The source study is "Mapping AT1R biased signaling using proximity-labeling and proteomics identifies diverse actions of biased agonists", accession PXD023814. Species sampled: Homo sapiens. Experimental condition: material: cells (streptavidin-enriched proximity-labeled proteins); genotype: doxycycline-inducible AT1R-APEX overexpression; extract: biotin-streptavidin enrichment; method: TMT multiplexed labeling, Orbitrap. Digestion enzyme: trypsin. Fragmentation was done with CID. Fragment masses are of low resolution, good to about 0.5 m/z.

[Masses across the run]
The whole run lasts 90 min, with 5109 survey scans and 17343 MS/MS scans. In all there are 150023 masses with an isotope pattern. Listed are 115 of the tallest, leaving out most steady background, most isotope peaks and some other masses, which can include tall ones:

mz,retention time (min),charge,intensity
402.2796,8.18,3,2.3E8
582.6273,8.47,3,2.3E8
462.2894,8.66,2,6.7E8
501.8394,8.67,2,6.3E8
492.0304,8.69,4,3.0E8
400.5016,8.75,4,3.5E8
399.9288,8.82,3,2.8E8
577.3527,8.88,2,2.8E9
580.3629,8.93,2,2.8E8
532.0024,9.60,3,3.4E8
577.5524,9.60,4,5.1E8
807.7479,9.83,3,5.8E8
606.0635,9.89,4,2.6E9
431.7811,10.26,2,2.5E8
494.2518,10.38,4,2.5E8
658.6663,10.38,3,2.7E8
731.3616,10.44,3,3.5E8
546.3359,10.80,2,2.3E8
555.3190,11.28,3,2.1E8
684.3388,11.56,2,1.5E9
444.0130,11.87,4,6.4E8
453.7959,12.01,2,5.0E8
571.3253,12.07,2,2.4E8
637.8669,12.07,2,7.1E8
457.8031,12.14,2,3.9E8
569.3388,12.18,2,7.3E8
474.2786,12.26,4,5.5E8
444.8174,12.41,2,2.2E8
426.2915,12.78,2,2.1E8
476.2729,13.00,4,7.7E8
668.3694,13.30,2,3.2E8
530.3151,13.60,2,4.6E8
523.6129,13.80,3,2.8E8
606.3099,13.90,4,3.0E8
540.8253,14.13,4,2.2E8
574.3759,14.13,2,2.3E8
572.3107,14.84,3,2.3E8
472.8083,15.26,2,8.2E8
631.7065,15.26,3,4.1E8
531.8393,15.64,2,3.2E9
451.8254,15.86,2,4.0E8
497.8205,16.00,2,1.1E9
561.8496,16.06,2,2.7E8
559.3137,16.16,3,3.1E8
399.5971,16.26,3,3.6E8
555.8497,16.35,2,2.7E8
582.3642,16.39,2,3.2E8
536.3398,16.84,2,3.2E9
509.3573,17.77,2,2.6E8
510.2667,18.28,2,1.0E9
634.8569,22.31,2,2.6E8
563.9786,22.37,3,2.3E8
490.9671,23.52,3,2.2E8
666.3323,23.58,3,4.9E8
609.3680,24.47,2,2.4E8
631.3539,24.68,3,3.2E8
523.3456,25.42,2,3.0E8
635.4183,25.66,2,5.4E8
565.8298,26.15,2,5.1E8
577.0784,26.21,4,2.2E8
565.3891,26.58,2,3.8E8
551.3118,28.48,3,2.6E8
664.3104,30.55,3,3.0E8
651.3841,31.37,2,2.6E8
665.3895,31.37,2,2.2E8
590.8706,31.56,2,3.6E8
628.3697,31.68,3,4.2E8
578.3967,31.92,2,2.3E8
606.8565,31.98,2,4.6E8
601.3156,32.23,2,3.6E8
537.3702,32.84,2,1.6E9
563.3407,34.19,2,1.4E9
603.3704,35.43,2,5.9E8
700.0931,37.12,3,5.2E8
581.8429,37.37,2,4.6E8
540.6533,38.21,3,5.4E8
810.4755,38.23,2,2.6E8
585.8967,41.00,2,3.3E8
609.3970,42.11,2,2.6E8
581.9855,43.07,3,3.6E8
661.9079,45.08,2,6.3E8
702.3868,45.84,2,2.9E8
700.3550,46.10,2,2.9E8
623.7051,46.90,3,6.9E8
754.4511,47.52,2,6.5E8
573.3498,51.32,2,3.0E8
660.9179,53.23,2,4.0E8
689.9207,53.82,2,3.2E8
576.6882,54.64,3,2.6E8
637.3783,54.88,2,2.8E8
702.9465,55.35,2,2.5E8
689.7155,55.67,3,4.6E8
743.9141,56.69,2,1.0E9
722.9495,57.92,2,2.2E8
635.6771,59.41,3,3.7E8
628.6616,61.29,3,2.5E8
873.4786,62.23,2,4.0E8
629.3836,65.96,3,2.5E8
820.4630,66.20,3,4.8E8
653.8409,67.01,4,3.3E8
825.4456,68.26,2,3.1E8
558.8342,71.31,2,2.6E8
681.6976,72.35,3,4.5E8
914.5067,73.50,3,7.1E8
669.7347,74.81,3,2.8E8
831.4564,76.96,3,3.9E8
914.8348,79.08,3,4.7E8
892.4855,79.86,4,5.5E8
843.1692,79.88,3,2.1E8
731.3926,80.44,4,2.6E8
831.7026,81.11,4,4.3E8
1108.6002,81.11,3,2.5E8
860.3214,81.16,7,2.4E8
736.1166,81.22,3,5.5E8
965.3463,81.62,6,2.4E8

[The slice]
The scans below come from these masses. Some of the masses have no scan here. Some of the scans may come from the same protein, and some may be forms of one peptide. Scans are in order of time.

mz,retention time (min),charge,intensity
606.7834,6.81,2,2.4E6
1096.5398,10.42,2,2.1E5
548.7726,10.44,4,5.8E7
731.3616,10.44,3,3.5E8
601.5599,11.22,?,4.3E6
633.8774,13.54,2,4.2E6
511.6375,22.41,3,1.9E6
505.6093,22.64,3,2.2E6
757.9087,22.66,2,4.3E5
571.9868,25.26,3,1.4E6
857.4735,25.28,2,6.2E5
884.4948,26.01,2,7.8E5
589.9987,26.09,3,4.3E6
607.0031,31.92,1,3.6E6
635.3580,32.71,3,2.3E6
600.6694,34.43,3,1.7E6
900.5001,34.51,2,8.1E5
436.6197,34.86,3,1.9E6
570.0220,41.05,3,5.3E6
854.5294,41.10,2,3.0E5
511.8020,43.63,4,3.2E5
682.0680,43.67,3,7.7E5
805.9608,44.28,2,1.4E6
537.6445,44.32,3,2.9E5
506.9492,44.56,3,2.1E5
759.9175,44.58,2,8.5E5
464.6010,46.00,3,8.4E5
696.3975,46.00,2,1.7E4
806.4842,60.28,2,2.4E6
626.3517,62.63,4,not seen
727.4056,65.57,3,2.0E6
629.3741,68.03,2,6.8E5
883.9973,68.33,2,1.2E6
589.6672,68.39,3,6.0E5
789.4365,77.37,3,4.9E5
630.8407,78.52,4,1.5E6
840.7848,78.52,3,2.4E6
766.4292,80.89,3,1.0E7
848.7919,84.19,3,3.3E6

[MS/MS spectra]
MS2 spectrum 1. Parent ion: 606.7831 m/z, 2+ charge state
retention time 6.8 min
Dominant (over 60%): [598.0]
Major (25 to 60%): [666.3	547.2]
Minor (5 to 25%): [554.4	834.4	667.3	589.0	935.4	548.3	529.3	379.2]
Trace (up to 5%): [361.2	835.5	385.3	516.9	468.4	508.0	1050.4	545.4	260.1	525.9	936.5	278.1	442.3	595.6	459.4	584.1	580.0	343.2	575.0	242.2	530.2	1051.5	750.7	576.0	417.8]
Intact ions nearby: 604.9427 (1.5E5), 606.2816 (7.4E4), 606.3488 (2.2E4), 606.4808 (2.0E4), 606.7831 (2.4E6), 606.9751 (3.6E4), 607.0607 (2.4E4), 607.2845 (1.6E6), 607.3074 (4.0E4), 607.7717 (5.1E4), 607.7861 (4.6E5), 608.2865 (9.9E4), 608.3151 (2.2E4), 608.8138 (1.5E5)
Top candidate: [TMT6plex]-YDSAPATDGS - 99%
Fragment annotation:
- p-H2O++, 598.0
- b4, 666.3
- y6, 547.2
- b6, 834.4
- b4 M+1, 667.3
- b7, 935.4
- y6 M+1, 548.3
- y6-H2O, 529.3
- y4, 379.2
- y4-H2O, 361.2
- b6 M+1, 835.5
- b8, 1050.4
- y3-H2O, 260.1
- b7 M+1, 936.5
- y3, 278.1
- y6-H2O M+1, 530.2
- b8 M+1, 1051.5

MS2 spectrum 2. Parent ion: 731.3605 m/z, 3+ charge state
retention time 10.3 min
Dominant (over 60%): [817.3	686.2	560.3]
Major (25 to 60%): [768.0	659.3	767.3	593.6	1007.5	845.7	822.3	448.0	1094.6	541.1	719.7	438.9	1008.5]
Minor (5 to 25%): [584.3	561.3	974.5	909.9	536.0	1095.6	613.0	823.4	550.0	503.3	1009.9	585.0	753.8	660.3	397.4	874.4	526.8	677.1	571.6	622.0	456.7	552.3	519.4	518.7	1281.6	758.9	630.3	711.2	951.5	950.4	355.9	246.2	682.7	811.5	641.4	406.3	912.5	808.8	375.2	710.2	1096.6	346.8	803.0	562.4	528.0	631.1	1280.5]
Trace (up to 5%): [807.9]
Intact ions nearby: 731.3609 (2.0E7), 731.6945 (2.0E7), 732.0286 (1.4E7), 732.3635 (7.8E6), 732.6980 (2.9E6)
Top candidate: [TMT6plex]-NAHSATTWSGQYVGGAEAR - 99%
Fragment annotation:
- b13++, 817.3
- b11++, 686.2
- y6, 560.3
- y7, 659.3
- b12++, 767.3
- b9++ or y17+++, 593.6
- y10, 1007.5
- b14++, 845.7
- y8, 822.3
- y11, 1094.6
- y10 M+1, 1008.5
- b9-H2O++, 584.3
- y6 M+1, 561.3
- b16++, 909.9
- y11 M+1, 1095.6
- b10-H2O++, 613.0
- y8 M+1, 823.4
- b8++, 550.0
- y5, 503.3
- b18++, 1009.9
- y7 M+1, 660.3
- b15++, 874.4
- b10++, 622.0
- b7++, 456.7
- b3, 552.3
- y9, 950.4
- b5++, 355.9
- y2, 246.2
- b6, 811.5
- y7-H2O, 641.4
- b6++, 406.3
- b7, 912.5
- y3, 375.2
- y12, 1280.5
- b13-H2O++, 807.9

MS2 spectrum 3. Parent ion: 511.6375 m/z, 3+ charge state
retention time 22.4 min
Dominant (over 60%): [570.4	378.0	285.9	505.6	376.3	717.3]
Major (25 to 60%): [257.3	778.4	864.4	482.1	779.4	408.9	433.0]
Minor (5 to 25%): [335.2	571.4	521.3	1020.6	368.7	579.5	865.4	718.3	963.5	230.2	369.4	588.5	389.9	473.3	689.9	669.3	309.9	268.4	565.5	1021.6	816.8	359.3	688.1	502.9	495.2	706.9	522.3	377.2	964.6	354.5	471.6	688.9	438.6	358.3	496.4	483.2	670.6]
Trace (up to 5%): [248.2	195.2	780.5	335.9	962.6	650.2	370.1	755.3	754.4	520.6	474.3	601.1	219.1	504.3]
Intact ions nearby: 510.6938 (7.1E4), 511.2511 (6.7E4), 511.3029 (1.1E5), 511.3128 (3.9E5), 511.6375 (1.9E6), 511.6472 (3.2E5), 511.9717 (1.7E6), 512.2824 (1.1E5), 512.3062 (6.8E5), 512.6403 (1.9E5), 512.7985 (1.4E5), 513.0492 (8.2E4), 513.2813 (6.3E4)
Top candidate: [TMT6plex]-QYPVFVGHK[TMT6plex] - 99%
Fragment annotation:
- y3, 570.4
- y3++, 285.9
- p-H2O+++, 505.6
- y1, 376.3
- b4, 717.3
- y2++, 257.3
- b5, 864.4
- y5++, 408.9
- b5++, 433.0
- y4++, 335.2
- y3 M+1, 571.4
- b2, 521.3
- b7, 1020.6
- b8++, 579.5
- b5 M+1, 865.4
- b4 M+1, 718.3
- b6, 963.5
- y8++, 588.5
- b6-H2O++, 473.3
- y4, 669.3
- b3++, 309.9
- b7 M+1, 1021.6
- b4++ or y1-NH3, 359.3
- y2-H2O, 495.2
- b2 M+1, 522.3
- y1 M+1, 377.2
- b6 M+1, 964.6
- b2-NH3, 504.3

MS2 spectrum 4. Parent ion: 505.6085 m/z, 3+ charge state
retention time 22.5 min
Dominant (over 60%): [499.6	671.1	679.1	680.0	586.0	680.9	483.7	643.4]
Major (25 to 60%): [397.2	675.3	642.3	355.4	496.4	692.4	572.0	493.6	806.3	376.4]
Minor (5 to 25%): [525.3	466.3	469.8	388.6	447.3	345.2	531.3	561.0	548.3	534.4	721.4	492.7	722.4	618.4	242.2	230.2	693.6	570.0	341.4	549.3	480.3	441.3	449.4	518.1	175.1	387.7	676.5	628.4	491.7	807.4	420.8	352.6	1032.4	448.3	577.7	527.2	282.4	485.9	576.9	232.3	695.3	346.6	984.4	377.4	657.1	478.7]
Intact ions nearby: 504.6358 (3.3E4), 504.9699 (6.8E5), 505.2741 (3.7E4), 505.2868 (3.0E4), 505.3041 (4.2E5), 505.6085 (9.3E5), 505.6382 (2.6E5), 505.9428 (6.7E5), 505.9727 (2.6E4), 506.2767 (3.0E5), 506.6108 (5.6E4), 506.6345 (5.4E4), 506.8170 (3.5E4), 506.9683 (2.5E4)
Top candidate: [TMT6plex]-PRPEMGSWLGR - 99%
Fragment annotation:
- p-H2O+++, 499.6
- b10++, 671.1
- b8++, 586.0
- y10+++, 397.2
- y6, 675.3
- b9++, 642.3
- b4++, 355.4
- b4-NH3, 692.4
- y7, 806.3
- b2-NH3, 466.3
- y3, 345.2
- y4, 531.3
- b7++, 492.7
- y5, 618.4
- b2++, 242.2
- b6++, 449.4
- y1, 175.1
- y6 M+1, 676.5
- y7 M+1, 807.4
- b5++, 420.8
- y9, 1032.4
- b8-H2O++, 576.9
- y2, 232.3
- b7, 984.4

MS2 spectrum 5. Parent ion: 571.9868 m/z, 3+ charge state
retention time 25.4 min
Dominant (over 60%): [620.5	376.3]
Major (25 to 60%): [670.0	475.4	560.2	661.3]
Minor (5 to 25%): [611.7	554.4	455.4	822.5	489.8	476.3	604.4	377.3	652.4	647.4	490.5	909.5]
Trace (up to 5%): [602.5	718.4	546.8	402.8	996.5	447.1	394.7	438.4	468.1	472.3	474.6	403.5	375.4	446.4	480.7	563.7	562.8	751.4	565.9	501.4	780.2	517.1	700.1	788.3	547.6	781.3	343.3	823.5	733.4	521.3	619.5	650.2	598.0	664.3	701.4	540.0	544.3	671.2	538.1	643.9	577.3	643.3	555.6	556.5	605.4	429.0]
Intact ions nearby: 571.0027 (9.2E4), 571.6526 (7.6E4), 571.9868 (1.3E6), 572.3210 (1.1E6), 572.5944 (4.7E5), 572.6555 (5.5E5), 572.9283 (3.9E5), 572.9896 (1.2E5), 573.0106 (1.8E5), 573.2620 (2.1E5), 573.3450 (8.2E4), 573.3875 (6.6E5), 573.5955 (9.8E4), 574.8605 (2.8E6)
Top candidate: [TMT6plex]-LFSSSASSNEVK[TMT6plex] - 99%
Fragment annotation:
- b10++, 620.5
- y1, 376.3
- b11++, 670.0
- y2, 475.4
- b7++, 455.4
- b6, 822.5
- b8-H2O++, 489.8
- y2 M+1, 476.3
- y3, 604.4
- y1 M+1, 377.3
- b7, 909.5
- y4, 718.4
- b8, 996.5
- b2-H2O, 472.3
- b5, 751.4
- b1, 343.3
- b6 M+1, 823.5
- b5-H2O, 733.4
- b4, 664.3
- y4-NH3, 701.4
- b3, 577.3
- y3 M+1, 605.4

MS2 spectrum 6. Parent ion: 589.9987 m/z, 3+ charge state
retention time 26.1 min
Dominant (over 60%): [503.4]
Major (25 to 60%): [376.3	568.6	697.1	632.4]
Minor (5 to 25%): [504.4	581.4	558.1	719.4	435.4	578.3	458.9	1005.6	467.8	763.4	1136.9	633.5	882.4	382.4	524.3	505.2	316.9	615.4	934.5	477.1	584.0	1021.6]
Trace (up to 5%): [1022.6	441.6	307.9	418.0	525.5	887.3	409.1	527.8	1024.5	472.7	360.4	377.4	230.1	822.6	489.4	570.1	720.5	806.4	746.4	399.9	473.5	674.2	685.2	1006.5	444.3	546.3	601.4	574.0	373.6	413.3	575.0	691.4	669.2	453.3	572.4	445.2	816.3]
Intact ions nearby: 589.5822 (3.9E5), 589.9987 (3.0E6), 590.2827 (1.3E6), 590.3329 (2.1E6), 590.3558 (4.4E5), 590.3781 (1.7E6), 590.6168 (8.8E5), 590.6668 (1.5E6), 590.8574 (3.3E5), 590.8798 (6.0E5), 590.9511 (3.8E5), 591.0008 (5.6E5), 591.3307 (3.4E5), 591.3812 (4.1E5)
Top candidate: [TMT6plex]-YVAGVSQAMQQK[TMT6plex] - 99%
Fragment annotation:
- b8++, 503.4
- y1, 376.3
- b9++, 568.6
- b11++, 697.1
- y3, 632.4
- b5, 719.4
- b7-H2O++, 458.9
- b8, 1005.6
- b7++, 467.8
- y4, 763.4
- y3 M+1, 633.5
- y3-NH3, 615.4
- b7, 934.5
- y1 M+1, 377.4
- b5 M+1, 720.5
- b6, 806.4
- y4-NH3, 746.4
- b8 M+1, 1006.5

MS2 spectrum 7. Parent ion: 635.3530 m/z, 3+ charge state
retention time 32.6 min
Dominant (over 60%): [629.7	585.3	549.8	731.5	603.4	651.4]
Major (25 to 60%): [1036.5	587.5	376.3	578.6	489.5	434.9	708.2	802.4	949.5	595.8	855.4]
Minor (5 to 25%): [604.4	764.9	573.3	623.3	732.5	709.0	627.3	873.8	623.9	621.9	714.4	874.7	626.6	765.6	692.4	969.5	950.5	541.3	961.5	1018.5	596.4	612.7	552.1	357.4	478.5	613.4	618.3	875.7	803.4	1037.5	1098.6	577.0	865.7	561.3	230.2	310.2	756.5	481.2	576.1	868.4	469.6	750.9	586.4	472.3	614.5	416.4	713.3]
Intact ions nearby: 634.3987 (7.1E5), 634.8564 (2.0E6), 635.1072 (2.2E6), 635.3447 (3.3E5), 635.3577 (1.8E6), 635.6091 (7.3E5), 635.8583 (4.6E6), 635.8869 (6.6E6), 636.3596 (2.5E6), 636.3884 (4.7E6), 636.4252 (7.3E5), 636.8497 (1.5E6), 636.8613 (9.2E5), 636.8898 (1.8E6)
Top candidate: [TMT6plex]-LEC[Carbamidomethyl]VAFSHQNLK[TMT6plex] - 99%
Fragment annotation:
- p-H2O+++, 629.7
- y4, 731.5
- y3, 603.4
- b9++, 651.4
- b7, 1036.5
- y8++ or b8++, 587.5
- y1, 376.3
- y2, 489.5
- y5++, 434.9
- b10++, 708.2
- b5, 802.4
- b6, 949.5
- y3 M+1, 604.4
- b11++, 764.9
- y4 M+1, 732.5
- y4-NH3, 714.4
- b6 M+1, 950.5
- b7-H2O, 1018.5
- y7++, 552.1
- y6++ or y10+++, 478.5
- b5 M+1, 803.4
- b7 M+1, 1037.5
- y5, 868.4

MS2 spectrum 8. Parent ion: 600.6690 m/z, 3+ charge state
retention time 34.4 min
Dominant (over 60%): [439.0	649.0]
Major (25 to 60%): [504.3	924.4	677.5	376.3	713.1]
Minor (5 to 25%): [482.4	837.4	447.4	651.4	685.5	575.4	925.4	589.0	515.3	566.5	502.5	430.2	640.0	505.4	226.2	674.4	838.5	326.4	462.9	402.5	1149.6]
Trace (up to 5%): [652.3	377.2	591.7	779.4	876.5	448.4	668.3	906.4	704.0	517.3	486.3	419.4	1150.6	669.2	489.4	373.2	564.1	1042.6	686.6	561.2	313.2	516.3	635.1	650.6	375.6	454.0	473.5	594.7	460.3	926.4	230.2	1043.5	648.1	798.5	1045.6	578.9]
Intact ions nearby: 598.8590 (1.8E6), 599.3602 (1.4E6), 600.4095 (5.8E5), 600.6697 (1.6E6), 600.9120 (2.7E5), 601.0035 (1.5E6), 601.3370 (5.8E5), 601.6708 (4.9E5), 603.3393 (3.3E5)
Top candidate: [TMT6plex]-TTELYSPQFGAK[TMT6plex] - 99%
Fragment annotation:
- y6++, 439.0
- b9++, 649.0
- y3, 504.3
- b6, 924.4
- b10++, 677.5
- y1, 376.3
- b11++, 713.1
- y7++, 482.4
- b5, 837.4
- y2, 447.4
- y4, 651.4
- b8++, 575.4
- b6 M+1, 925.4
- b8-H2O++, 566.5
- b7-H2O++, 502.5
- b9-H2O++, 640.0
- y3 M+1, 505.4
- b4, 674.4
- b5 M+1, 838.5
- y4++, 326.4
- b6++, 462.9
- b8, 1149.6
- y4 M+1, 652.3
- y1 M+1, 377.2
- y5, 779.4
- y6, 876.5
- y2 M+1, 448.4
- b6-H2O, 906.4
- y3-H2O, 486.3
- b8 M+1, 1150.6
- b3, 561.2

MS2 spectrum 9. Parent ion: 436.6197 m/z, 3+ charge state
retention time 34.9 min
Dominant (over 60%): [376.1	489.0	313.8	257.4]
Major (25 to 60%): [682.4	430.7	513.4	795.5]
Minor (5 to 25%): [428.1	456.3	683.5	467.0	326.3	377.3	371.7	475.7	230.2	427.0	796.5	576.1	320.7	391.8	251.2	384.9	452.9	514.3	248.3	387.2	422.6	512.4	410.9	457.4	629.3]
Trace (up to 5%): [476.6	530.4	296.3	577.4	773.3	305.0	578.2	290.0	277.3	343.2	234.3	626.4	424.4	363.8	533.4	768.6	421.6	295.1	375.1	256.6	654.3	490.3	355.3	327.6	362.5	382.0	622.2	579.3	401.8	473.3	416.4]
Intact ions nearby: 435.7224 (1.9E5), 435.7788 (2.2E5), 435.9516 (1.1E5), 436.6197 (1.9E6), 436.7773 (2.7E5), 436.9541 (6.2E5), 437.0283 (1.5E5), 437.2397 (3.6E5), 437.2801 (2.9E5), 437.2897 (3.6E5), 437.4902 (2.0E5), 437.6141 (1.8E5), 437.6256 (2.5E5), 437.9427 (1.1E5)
Top candidate: [TMT6plex]-LLPELHK[TMT6plex] - 55%
Fragment annotation:
- y1, 376.1
- y3++, 313.8
- y2++, 257.4
- b4, 682.4
- p-H2O+++, 430.7
- y2, 513.4
- b5, 795.5
- b2, 456.3
- b4 M+1, 683.5
- b6++, 467.0
- y1 M+1, 377.3
- y5++, 427.0
- b5 M+1, 796.5
- y2 M+1, 514.3
- b2 M+1, 457.4
- b1, 343.2
- y3, 626.4

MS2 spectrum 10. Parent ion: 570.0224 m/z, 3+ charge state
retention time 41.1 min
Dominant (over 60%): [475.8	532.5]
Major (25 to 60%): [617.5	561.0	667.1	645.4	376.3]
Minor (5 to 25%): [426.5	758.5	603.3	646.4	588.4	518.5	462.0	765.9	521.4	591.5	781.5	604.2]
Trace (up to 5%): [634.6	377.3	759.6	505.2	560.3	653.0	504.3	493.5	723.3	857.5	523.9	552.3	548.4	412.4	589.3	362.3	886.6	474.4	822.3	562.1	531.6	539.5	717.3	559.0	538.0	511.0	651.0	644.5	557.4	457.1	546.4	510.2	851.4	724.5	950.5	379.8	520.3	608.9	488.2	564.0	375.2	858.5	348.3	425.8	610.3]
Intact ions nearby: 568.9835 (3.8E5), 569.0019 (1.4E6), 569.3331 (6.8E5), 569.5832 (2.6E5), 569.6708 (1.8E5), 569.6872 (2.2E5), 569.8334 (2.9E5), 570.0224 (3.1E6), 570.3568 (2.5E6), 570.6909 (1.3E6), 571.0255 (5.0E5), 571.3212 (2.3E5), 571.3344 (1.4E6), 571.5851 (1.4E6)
Top candidate: [TMT6plex]-EHNLQVLGLVK[TMT6plex] - 99%
Fragment annotation:
- b6++, 475.8
- b7++, 532.5
- b9++, 617.5
- b8++, 561.0
- b10++, 667.1
- y4, 645.4
- y1, 376.3
- b5++, 426.5
- y5, 758.5
- y4 M+1, 646.4
- y3, 588.4
- y1 M+1, 377.3
- y5 M+1, 759.6
- y7++, 493.5
- b4, 723.3
- y6, 857.5
- y3 M+1, 589.3
- b4++, 362.3
- y6 M+1, 858.5

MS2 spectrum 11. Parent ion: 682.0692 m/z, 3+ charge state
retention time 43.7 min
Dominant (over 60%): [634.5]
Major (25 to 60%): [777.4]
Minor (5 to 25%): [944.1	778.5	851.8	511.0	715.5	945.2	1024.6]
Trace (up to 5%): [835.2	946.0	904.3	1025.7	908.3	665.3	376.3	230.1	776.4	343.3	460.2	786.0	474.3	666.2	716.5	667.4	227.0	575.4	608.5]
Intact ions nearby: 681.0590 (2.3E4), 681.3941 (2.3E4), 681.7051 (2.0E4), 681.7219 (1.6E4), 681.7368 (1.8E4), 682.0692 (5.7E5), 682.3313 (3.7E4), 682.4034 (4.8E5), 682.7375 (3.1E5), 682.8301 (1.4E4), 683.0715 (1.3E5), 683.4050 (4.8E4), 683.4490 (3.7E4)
Top candidate: [TMT6plex]-IMTSDSRPIVPLEK[TMT6plex] - 99%
Fragment annotation:
- y9++, 634.5
- b5, 777.4
- b5 M+1, 778.5
- y13++, 851.8
- b7++, 511.0
- y4, 715.5
- y7, 1024.6
- b13++, 835.2
- y7 M+1, 1025.7
- b10++, 665.3
- y1, 376.3
- b1, 343.3
- b2, 474.3
- y4 M+1, 716.5
- b3, 575.4

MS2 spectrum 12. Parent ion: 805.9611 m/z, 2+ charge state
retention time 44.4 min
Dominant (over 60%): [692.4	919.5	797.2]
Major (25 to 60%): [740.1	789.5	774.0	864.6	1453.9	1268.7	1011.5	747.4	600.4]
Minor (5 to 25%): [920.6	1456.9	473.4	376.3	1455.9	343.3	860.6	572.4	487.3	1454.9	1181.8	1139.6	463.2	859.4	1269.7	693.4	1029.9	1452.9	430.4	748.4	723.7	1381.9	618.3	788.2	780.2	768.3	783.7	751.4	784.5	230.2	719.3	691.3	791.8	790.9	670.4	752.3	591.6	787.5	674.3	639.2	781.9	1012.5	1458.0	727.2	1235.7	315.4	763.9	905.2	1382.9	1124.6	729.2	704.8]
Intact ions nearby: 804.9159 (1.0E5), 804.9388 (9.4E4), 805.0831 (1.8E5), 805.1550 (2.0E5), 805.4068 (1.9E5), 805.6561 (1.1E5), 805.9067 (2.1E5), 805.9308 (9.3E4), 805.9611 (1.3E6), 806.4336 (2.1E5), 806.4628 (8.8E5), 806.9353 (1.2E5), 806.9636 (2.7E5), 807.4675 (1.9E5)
Top candidate: [TMT6plex]-LSGLFGDTQSK[TMT6plex] - 99%
Fragment annotation:
- y4, 692.4
- b7, 919.5
- p-H2O++, 797.2
- y6, 864.6
- y10, 1268.7
- y7, 1011.5
- b5, 747.4
- b4, 600.4
- b7 M+1, 920.6
- y1, 376.3
- b1, 343.3
- a4, 572.4
- b3, 487.3
- y9, 1181.8
- y2, 463.2
- y10 M+1, 1269.7
- y4 M+1, 693.4
- b2, 430.4
- b5 M+1, 748.4
- b6-NH3, 787.5
- y4-H2O, 674.3
- y7 M+1, 1012.5
- b10, 1235.7
- a1, 315.4
- y8, 1124.6

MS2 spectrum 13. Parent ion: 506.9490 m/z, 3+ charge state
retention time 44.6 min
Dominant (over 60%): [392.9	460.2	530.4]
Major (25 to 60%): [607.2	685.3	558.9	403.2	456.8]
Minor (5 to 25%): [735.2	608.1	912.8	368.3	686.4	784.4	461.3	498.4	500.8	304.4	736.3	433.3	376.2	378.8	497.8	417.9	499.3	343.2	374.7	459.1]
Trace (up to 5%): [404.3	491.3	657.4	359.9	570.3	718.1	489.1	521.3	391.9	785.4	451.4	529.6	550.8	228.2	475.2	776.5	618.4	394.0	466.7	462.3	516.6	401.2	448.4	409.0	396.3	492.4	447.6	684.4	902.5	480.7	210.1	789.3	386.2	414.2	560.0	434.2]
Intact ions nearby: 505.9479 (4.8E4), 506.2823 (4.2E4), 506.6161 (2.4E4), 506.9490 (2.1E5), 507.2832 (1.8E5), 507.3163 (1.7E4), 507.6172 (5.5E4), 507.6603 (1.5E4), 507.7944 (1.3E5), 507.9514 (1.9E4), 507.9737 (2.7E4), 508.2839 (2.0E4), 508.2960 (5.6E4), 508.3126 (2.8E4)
Top candidate: [TMT6plex]-VAVADVQFGPMR - 99%
Fragment annotation:
- b6++, 392.9
- y4, 460.2
- b8++, 530.4
- y5, 607.2
- b5, 685.3
- b9++, 558.9
- y3, 403.2
- b7++, 456.8
- y6, 735.2
- y5 M+1, 608.1
- y6++, 368.3
- b5 M+1, 686.4
- b6, 784.4
- y4 M+1, 461.3
- p-H2O+++, 500.8
- y5++, 304.4
- y6 M+1, 736.3
- y3 M+1, 404.3
- b4, 570.3
- b6 M+1, 785.4
- y8++, 475.2

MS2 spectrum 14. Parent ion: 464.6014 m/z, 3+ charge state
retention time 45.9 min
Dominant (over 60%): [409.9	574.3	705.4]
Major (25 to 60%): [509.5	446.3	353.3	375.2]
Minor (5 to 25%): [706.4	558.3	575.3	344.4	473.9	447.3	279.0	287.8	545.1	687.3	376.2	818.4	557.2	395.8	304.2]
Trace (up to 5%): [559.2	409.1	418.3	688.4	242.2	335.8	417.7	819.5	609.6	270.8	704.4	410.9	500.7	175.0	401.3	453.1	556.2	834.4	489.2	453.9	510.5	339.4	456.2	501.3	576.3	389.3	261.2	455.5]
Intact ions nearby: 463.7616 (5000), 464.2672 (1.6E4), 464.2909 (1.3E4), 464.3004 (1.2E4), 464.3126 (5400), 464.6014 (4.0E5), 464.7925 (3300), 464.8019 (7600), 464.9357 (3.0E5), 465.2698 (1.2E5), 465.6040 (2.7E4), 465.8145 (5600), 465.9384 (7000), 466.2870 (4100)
Top candidate: [TMT6plex]-ISQFLQAAER - 99%
Fragment annotation:
- b5++, 409.9
- y5, 574.3
- b4, 705.4
- b7++, 509.5
- y4, 446.3
- b4++, 353.3
- y3, 375.2
- b4 M+1, 706.4
- b3, 558.3
- y5 M+1, 575.3
- y6++, 344.4
- b6++, 473.9
- y4 M+1, 447.3
- y5++, 287.8
- y3 M+1, 376.2
- b5, 818.4
- y2, 304.2
- b3 M+1, 559.2
- y7++, 417.7
- b5 M+1, 819.5
- y1, 175.0
- y7, 834.4

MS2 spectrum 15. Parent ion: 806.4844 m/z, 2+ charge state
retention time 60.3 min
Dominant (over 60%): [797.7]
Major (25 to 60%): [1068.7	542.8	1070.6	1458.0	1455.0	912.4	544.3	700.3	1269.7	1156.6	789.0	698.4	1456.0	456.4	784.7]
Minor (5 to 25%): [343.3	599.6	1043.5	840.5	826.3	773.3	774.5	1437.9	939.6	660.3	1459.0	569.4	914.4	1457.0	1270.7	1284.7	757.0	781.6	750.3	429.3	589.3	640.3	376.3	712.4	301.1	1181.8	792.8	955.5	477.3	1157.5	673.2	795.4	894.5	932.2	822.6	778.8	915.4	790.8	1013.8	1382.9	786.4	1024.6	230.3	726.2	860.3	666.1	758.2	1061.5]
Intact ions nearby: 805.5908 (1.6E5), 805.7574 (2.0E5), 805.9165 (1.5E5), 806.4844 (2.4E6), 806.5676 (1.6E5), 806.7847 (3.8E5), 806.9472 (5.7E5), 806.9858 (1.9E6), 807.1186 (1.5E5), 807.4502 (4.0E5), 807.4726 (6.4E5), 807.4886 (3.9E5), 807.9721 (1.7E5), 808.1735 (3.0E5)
Top candidate: [TMT6plex]-LLLEQLEIQQR - 99%
Fragment annotation:
- p-H2O++, 797.7
- b7, 1068.7
- y4, 544.3
- y10, 1269.7
- y9, 1156.6
- b4, 698.4
- b2, 456.4
- b1, 343.3
- y8, 1043.5
- b10, 1437.9
- b6, 939.6
- b3, 569.4
- y7, 914.4
- y10 M+1, 1270.7
- b8, 1181.8
- y9 M+1, 1157.5
- y5, 673.2
- y7 M+1, 915.4
- y6, 786.4

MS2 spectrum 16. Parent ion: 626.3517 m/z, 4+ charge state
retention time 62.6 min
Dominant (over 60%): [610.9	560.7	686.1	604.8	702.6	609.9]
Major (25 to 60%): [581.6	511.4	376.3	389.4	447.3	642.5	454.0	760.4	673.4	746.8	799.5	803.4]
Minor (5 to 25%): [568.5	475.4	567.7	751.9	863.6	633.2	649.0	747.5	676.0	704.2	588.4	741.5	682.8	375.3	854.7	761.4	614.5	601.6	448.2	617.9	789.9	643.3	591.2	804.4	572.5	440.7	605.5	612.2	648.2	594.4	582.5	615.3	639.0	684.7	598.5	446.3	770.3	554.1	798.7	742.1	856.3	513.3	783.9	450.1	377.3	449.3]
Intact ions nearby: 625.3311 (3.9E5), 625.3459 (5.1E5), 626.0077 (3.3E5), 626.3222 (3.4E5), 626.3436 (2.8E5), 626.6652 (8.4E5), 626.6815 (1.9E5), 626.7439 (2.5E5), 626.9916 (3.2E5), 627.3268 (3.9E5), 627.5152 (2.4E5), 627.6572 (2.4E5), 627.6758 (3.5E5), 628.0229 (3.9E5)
Top candidate: [TMT6plex]-ESPPHEDLMVQIHSILAK[TMT6plex] - 99%
Fragment annotation:
- b16+++, 686.1
- b13+++, 581.6
- b7++, 511.4
- y1, 376.3
- b5++, 389.4
- y2, 447.3
- b6++, 454.0
- y5, 760.4
- y4, 673.4
- b11++, 746.8
- b12++, 803.4
- b9++, 633.2
- y11++, 741.5
- b10++, 682.8
- y5 M+1, 761.4
- y2 M+1, 448.2
- b2, 446.3
- y1 M+1, 377.3

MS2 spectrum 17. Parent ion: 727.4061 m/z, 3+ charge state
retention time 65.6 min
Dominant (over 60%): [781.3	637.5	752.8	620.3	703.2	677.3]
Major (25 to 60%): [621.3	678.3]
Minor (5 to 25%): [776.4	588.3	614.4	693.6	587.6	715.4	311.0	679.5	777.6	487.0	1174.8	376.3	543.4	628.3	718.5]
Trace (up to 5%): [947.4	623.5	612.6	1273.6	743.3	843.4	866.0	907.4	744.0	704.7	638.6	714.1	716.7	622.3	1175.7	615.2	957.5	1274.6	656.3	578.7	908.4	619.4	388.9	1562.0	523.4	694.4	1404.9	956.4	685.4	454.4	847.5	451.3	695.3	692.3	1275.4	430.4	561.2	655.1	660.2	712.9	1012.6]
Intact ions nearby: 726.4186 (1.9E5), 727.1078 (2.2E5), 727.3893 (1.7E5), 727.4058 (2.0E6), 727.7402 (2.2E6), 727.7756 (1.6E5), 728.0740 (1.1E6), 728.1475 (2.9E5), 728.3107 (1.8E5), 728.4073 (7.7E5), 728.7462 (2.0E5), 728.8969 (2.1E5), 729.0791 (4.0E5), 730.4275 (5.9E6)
Top candidate: [TMT6plex]-SLLATQESDVMVGPFK[TMT6plex] - 99%
Fragment annotation:
- b13++, 781.3
- b10++, 637.5
- b12++, 752.8
- y3, 620.3
- b11++, 703.2
- y4, 677.3
- y3 M+1, 621.3
- y4 M+1, 678.3
- y5, 776.4
- b4, 614.4
- b11-H2O++, 693.6
- b5, 715.4
- y5 M+1, 777.6
- y1, 376.3
- b3, 543.4
- b10-H2O++, 628.3
- b10, 1273.6
- b12-H2O++, 743.3
- b6, 843.4
- y6, 907.4
- b4 M+1, 615.2
- b10 M+1, 1274.6
- y6 M+1, 908.4
- y2, 523.4
- b2, 430.4
- y8++, 561.2

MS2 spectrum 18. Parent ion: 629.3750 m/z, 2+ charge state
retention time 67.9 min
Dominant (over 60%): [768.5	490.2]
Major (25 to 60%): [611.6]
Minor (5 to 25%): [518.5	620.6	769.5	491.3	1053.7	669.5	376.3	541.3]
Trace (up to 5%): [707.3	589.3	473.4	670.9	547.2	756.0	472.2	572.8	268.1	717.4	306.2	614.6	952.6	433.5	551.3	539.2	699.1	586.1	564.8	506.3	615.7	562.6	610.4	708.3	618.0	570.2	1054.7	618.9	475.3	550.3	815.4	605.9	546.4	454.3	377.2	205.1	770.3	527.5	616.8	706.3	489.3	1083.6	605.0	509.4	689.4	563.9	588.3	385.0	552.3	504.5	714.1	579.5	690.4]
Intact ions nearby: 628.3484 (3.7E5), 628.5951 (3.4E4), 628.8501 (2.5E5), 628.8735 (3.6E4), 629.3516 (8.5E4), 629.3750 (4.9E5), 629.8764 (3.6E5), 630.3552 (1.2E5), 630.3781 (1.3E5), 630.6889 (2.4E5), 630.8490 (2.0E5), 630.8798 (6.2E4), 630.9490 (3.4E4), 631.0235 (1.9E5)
Top candidate: [TMT6plex]-IVVQVPSTW - 98%
Fragment annotation:
- b5, 768.5
- y4, 490.2
- p-H2O++, 620.6
- b5 M+1, 769.5
- y4 M+1, 491.3
- b8, 1053.7
- b4, 669.5
- b3, 541.3
- y5, 589.3
- y4-H2O, 472.2
- y6, 717.4
- y2, 306.2
- b7, 952.6
- b8 M+1, 1054.7
- y1, 205.1

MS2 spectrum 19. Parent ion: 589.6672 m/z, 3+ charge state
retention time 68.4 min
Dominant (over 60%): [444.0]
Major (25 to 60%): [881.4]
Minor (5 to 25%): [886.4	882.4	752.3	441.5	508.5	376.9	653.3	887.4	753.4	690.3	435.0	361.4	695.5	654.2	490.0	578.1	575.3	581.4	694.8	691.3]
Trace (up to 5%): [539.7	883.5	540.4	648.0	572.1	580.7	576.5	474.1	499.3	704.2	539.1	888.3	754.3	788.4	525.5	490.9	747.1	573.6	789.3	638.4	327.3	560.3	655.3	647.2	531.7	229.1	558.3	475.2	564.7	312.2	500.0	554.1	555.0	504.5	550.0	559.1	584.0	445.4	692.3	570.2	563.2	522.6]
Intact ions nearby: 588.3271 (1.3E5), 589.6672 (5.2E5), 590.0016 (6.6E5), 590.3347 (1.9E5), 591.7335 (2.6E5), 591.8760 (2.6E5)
Top candidate: [TMT6plex]-YFLVEPVDTLSVR - 99%
Fragment annotation:
- y8++, 444.0
- b5, 881.4
- y8, 886.4
- b5 M+1, 882.4
- b4, 752.3
- b5++, 441.5
- y9++, 508.5
- b4++, 376.9
- b3, 653.3
- y8 M+1, 887.4
- y6, 690.3
- y3, 361.4
- b3 M+1, 654.2
- y5, 575.3
- y6 M+1, 691.3
- b9-H2O++, 638.4

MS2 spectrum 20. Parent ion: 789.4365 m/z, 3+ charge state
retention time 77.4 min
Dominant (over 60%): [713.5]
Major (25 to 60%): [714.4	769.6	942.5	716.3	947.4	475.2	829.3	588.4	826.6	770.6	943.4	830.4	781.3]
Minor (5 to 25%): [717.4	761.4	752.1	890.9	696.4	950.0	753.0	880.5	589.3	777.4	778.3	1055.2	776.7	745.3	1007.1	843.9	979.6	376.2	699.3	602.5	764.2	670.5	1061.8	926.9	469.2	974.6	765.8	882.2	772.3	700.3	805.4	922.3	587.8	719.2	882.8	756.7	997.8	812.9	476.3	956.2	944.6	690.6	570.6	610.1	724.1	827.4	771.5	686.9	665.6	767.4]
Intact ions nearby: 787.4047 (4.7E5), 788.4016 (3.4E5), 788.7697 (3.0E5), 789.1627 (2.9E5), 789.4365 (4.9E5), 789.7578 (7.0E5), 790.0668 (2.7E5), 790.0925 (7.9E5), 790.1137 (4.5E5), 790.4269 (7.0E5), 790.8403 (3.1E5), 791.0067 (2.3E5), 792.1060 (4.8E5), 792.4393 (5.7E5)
Top candidate: no reliable match

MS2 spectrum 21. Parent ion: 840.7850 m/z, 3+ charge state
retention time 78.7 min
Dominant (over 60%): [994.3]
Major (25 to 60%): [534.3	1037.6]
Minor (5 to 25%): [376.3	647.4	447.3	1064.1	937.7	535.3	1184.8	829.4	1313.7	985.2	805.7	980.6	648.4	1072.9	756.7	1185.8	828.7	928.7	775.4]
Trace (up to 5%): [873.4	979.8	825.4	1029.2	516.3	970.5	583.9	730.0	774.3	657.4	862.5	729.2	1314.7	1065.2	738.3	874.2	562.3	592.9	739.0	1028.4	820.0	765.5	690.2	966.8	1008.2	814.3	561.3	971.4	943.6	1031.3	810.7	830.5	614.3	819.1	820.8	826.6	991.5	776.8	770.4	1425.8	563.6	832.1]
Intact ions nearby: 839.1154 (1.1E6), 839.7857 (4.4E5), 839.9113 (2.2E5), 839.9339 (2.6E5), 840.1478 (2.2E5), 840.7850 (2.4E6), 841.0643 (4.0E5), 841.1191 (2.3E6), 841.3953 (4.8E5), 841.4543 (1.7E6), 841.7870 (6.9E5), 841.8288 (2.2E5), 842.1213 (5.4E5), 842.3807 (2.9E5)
Top candidate: [TMT6plex]-LEQEIQTLESEESQISAK[TMT6plex] - 99%
Fragment annotation:
- b15++, 994.3
- y3, 534.3
- b16++, 1037.6
- y1, 376.3
- y4, 647.4
- y2, 447.3
- b17-H2O++, 1064.1
- b14++, 937.7
- y3 M+1, 535.3
- b8, 1184.8
- b9, 1313.7
- b8 M+1, 1185.8
- y5, 775.4
- b13++, 873.4
- b5-NH3, 825.4
- y3-H2O, 516.3
- b6, 970.5
- b9++, 657.4
- y6, 862.5
- b9 M+1, 1314.7
- b11++, 765.5
- b6 M+1, 971.4
- y7, 991.5

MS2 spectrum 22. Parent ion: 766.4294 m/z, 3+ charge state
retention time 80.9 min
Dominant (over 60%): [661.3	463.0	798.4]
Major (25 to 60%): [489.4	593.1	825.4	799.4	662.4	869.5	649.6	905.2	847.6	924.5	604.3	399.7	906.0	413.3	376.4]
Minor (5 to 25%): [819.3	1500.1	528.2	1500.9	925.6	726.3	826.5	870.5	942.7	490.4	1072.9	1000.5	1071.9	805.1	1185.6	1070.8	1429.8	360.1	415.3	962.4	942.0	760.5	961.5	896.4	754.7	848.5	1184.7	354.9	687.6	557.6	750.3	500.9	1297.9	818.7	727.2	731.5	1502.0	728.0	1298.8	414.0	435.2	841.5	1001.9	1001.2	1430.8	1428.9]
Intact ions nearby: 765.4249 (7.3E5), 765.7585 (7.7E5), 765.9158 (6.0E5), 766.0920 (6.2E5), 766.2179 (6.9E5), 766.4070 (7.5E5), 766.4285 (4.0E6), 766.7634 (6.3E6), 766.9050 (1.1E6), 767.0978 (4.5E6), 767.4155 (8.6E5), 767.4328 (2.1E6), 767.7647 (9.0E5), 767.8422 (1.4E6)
Top candidate: [TMT6plex]-GQPTLVVMELMAHGDLK[TMT6plex] - 99%
Fragment annotation:
- y4, 661.3
- y5, 798.4
- y2, 489.4
- b9++, 593.1
- b6, 825.4
- y4 M+1, 662.4
- y6, 869.5
- b10++, 649.6
- b15++, 905.2
- b14++, 847.6
- b7, 924.5
- y3, 604.3
- y5++, 399.7
- y1, 376.4
- b13++, 819.3
- b8++, 528.2
- b7 M+1, 925.6
- b5, 726.3
- b6 M+1, 826.5
- y6 M+1, 870.5
- y2 M+1, 490.4
- y7, 1000.5
- y15++, 942.0
- p-H2O+++, 760.5
- b16++, 961.5
- b9, 1184.7
- y10++, 687.6
- y8++, 557.6
- b12++, 750.3
- y7++, 500.9
- b5 M+1, 727.2
- y11-H2O++, 728.0
- y6++, 435.2
- b11, 1428.9

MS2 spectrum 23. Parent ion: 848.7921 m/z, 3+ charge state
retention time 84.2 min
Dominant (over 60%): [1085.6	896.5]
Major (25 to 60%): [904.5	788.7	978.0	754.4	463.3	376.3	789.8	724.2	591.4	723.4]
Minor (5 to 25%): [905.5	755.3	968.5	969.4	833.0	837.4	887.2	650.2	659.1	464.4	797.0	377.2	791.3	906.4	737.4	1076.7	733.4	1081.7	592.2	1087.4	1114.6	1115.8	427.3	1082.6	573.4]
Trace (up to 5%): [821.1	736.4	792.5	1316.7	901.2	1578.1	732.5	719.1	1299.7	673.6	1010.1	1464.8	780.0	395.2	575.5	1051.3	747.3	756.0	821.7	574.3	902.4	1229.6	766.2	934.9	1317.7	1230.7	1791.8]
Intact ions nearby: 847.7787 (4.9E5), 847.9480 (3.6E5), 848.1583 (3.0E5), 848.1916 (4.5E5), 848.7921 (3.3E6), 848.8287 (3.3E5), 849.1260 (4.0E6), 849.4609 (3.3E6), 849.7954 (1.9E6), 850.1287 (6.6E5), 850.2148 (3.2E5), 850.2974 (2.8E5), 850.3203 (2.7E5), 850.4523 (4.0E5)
Top candidate: [TMT6plex]-FLDGELPLDSFIDVYQSK[TMT6plex] - 99%
Fragment annotation:
- b6, 904.5
- b12++, 788.7
- b15++, 978.0
- y4, 754.4
- y2, 463.3
- y1, 376.3
- y3, 591.4
- b11-H2O++, 723.4
- b6 M+1, 905.5
- y4 M+1, 755.3
- y6, 968.5
- b13-H2O++, 837.4
- b14-H2O++, 887.2
- b10++, 659.1
- y2 M+1, 464.4
- b5, 791.3
- y4-NH3, 737.4
- y7, 1081.7
- y3 M+1, 592.2
- b8, 1114.6
- y5++, 427.3
- y7 M+1, 1082.6
- y3-H2O, 573.4
- y12++, 821.1
- y4-H2O, 736.4
- b5 M+1, 792.5
- b10, 1316.7
- b11++, 732.5
- b12-H2O++, 780.0
- b9, 1229.6
- b10 M+1, 1317.7
- b9 M+1, 1230.7

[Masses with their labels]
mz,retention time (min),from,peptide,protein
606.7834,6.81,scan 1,[TMT6plex]-YDSAPATDGS,"Streptavidin (P22629) of Streptomyces avidinii, a contaminant"
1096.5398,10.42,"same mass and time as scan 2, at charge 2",[TMT6plex]-NAHSATTWSGQYVGGAEAR,"Streptavidin (P22629) of Streptomyces avidinii, a contaminant"
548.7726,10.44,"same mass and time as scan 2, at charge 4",[TMT6plex]-NAHSATTWSGQYVGGAEAR,"Streptavidin (P22629) of Streptomyces avidinii, a contaminant"
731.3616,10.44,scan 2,[TMT6plex]-NAHSATTWSGQYVGGAEAR,"Streptavidin (P22629) of Streptomyces avidinii, a contaminant"
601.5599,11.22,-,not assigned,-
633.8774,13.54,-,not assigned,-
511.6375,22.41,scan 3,[TMT6plex]-QYPVFVGHK[TMT6plex],SEMA6A
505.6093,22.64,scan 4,[TMT6plex]-PRPEMGSWLGR,KIAA1671
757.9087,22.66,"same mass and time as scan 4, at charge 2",[TMT6plex]-PRPEMGSWLGR,KIAA1671
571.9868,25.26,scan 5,[TMT6plex]-LFSSSASSNEVK[TMT6plex],KIAA1671
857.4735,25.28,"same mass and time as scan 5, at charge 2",[TMT6plex]-LFSSSASSNEVK[TMT6plex],KIAA1671
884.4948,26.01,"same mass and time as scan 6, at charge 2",[TMT6plex]-YVAGVSQAMQQK[TMT6plex],GARRE1
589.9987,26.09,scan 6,[TMT6plex]-YVAGVSQAMQQK[TMT6plex],GARRE1
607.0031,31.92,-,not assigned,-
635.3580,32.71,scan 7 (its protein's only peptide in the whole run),[TMT6plex]-LEC[Carbamidomethyl]VAFSHQNLK[TMT6plex],FNDC3A (rests on one peptide)
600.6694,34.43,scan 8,[TMT6plex]-TTELYSPQFGAK[TMT6plex],PDE8A
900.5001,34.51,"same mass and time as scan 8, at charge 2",[TMT6plex]-TTELYSPQFGAK[TMT6plex],PDE8A
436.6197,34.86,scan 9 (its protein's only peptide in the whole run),[TMT6plex]-LLPELHK[TMT6plex] (uncertain),"SLC27A4, if the peptide is right (rests on one peptide)"
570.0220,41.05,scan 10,[TMT6plex]-EHNLQVLGLVK[TMT6plex],NEO1
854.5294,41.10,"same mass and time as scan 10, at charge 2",[TMT6plex]-EHNLQVLGLVK[TMT6plex],NEO1
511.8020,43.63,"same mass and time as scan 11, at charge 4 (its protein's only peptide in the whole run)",[TMT6plex]-IMTSDSRPIVPLEK[TMT6plex],NCOA7 (rests on one peptide)
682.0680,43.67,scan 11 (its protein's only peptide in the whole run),[TMT6plex]-IMTSDSRPIVPLEK[TMT6plex],NCOA7 (rests on one peptide)
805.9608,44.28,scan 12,[TMT6plex]-LSGLFGDTQSK[TMT6plex],SEMA6A
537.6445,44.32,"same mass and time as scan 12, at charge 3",[TMT6plex]-LSGLFGDTQSK[TMT6plex],SEMA6A
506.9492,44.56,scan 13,[TMT6plex]-VAVADVQFGPMR,PDE8A
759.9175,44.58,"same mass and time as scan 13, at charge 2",[TMT6plex]-VAVADVQFGPMR,PDE8A
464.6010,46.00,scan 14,[TMT6plex]-ISQFLQAAER,TAGLN2
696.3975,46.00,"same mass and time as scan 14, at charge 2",[TMT6plex]-ISQFLQAAER,TAGLN2
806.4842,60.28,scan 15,[TMT6plex]-LLLEQLEIQQR,CEP89
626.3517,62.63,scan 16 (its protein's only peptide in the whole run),[TMT6plex]-ESPPHEDLMVQIHSILAK[TMT6plex],AGTPBP1 (rests on one peptide)
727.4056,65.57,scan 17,[TMT6plex]-SLLATQESDVMVGPFK[TMT6plex],PALM2AKAP2
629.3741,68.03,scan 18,[TMT6plex]-IVVQVPSTW,GARRE1
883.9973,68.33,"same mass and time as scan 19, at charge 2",[TMT6plex]-YFLVEPVDTLSVR,NEO1
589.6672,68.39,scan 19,[TMT6plex]-YFLVEPVDTLSVR,NEO1
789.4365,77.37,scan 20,not assigned,-
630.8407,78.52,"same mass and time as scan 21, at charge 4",[TMT6plex]-LEQEIQTLESEESQISAK[TMT6plex],PALM2AKAP2
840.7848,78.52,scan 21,[TMT6plex]-LEQEIQTLESEESQISAK[TMT6plex],PALM2AKAP2
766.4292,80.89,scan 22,[TMT6plex]-GQPTLVVMELMAHGDLK[TMT6plex],INSR
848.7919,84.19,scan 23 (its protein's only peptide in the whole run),[TMT6plex]-FLDGELPLDSFIDVYQSK[TMT6plex],VPS37B (rests on one peptide)

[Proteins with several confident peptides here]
- Scans 1 and 2: 2 peptides of Streptavidin (P22629, Streptomyces avidinii), a common contaminant. These scans cover residues 84-93 and 109-127 of its 183 residues.
- Scans 3 and 12: 2 peptides of Semaphorin-6A (SEMA6A, Q9H2E6). These scans cover residues 37-45 and 705-715 of its 1030 residues.
- Scans 4 and 5: 2 peptides of Uncharacterized protein KIAA1671 (KIAA1671, Q9BY89). These scans cover residues 514-525 and 650-660 of its 1806 residues.
- Scans 6 and 18: 2 peptides of Granule associated Rac and RHOG effector protein 1 (GARRE1, O15063). These scans cover residues 446-454 and 850-861 of its 1070 residues.
- Scans 8 and 13: 2 peptides of High affinity cAMP-specific and IBMX-insensitive 3',5'-cyclic phosphodiesterase 8A (PDE8A, O60658). These scans cover residues 63-74 and 424-435 of its 829 residues.
- Scans 10 and 19: 2 peptides of Neogenin (NEO1, Q92859). These scans cover residues 54-66 and 392-402 of its 1461 residues.
- Scans 17 and 21: 2 peptides of PALM2-AKAP2 fusion protein (PALM2AKAP2, Q9Y2D5). These scans cover residues 87-104 and 926-941 of its 1103 residues.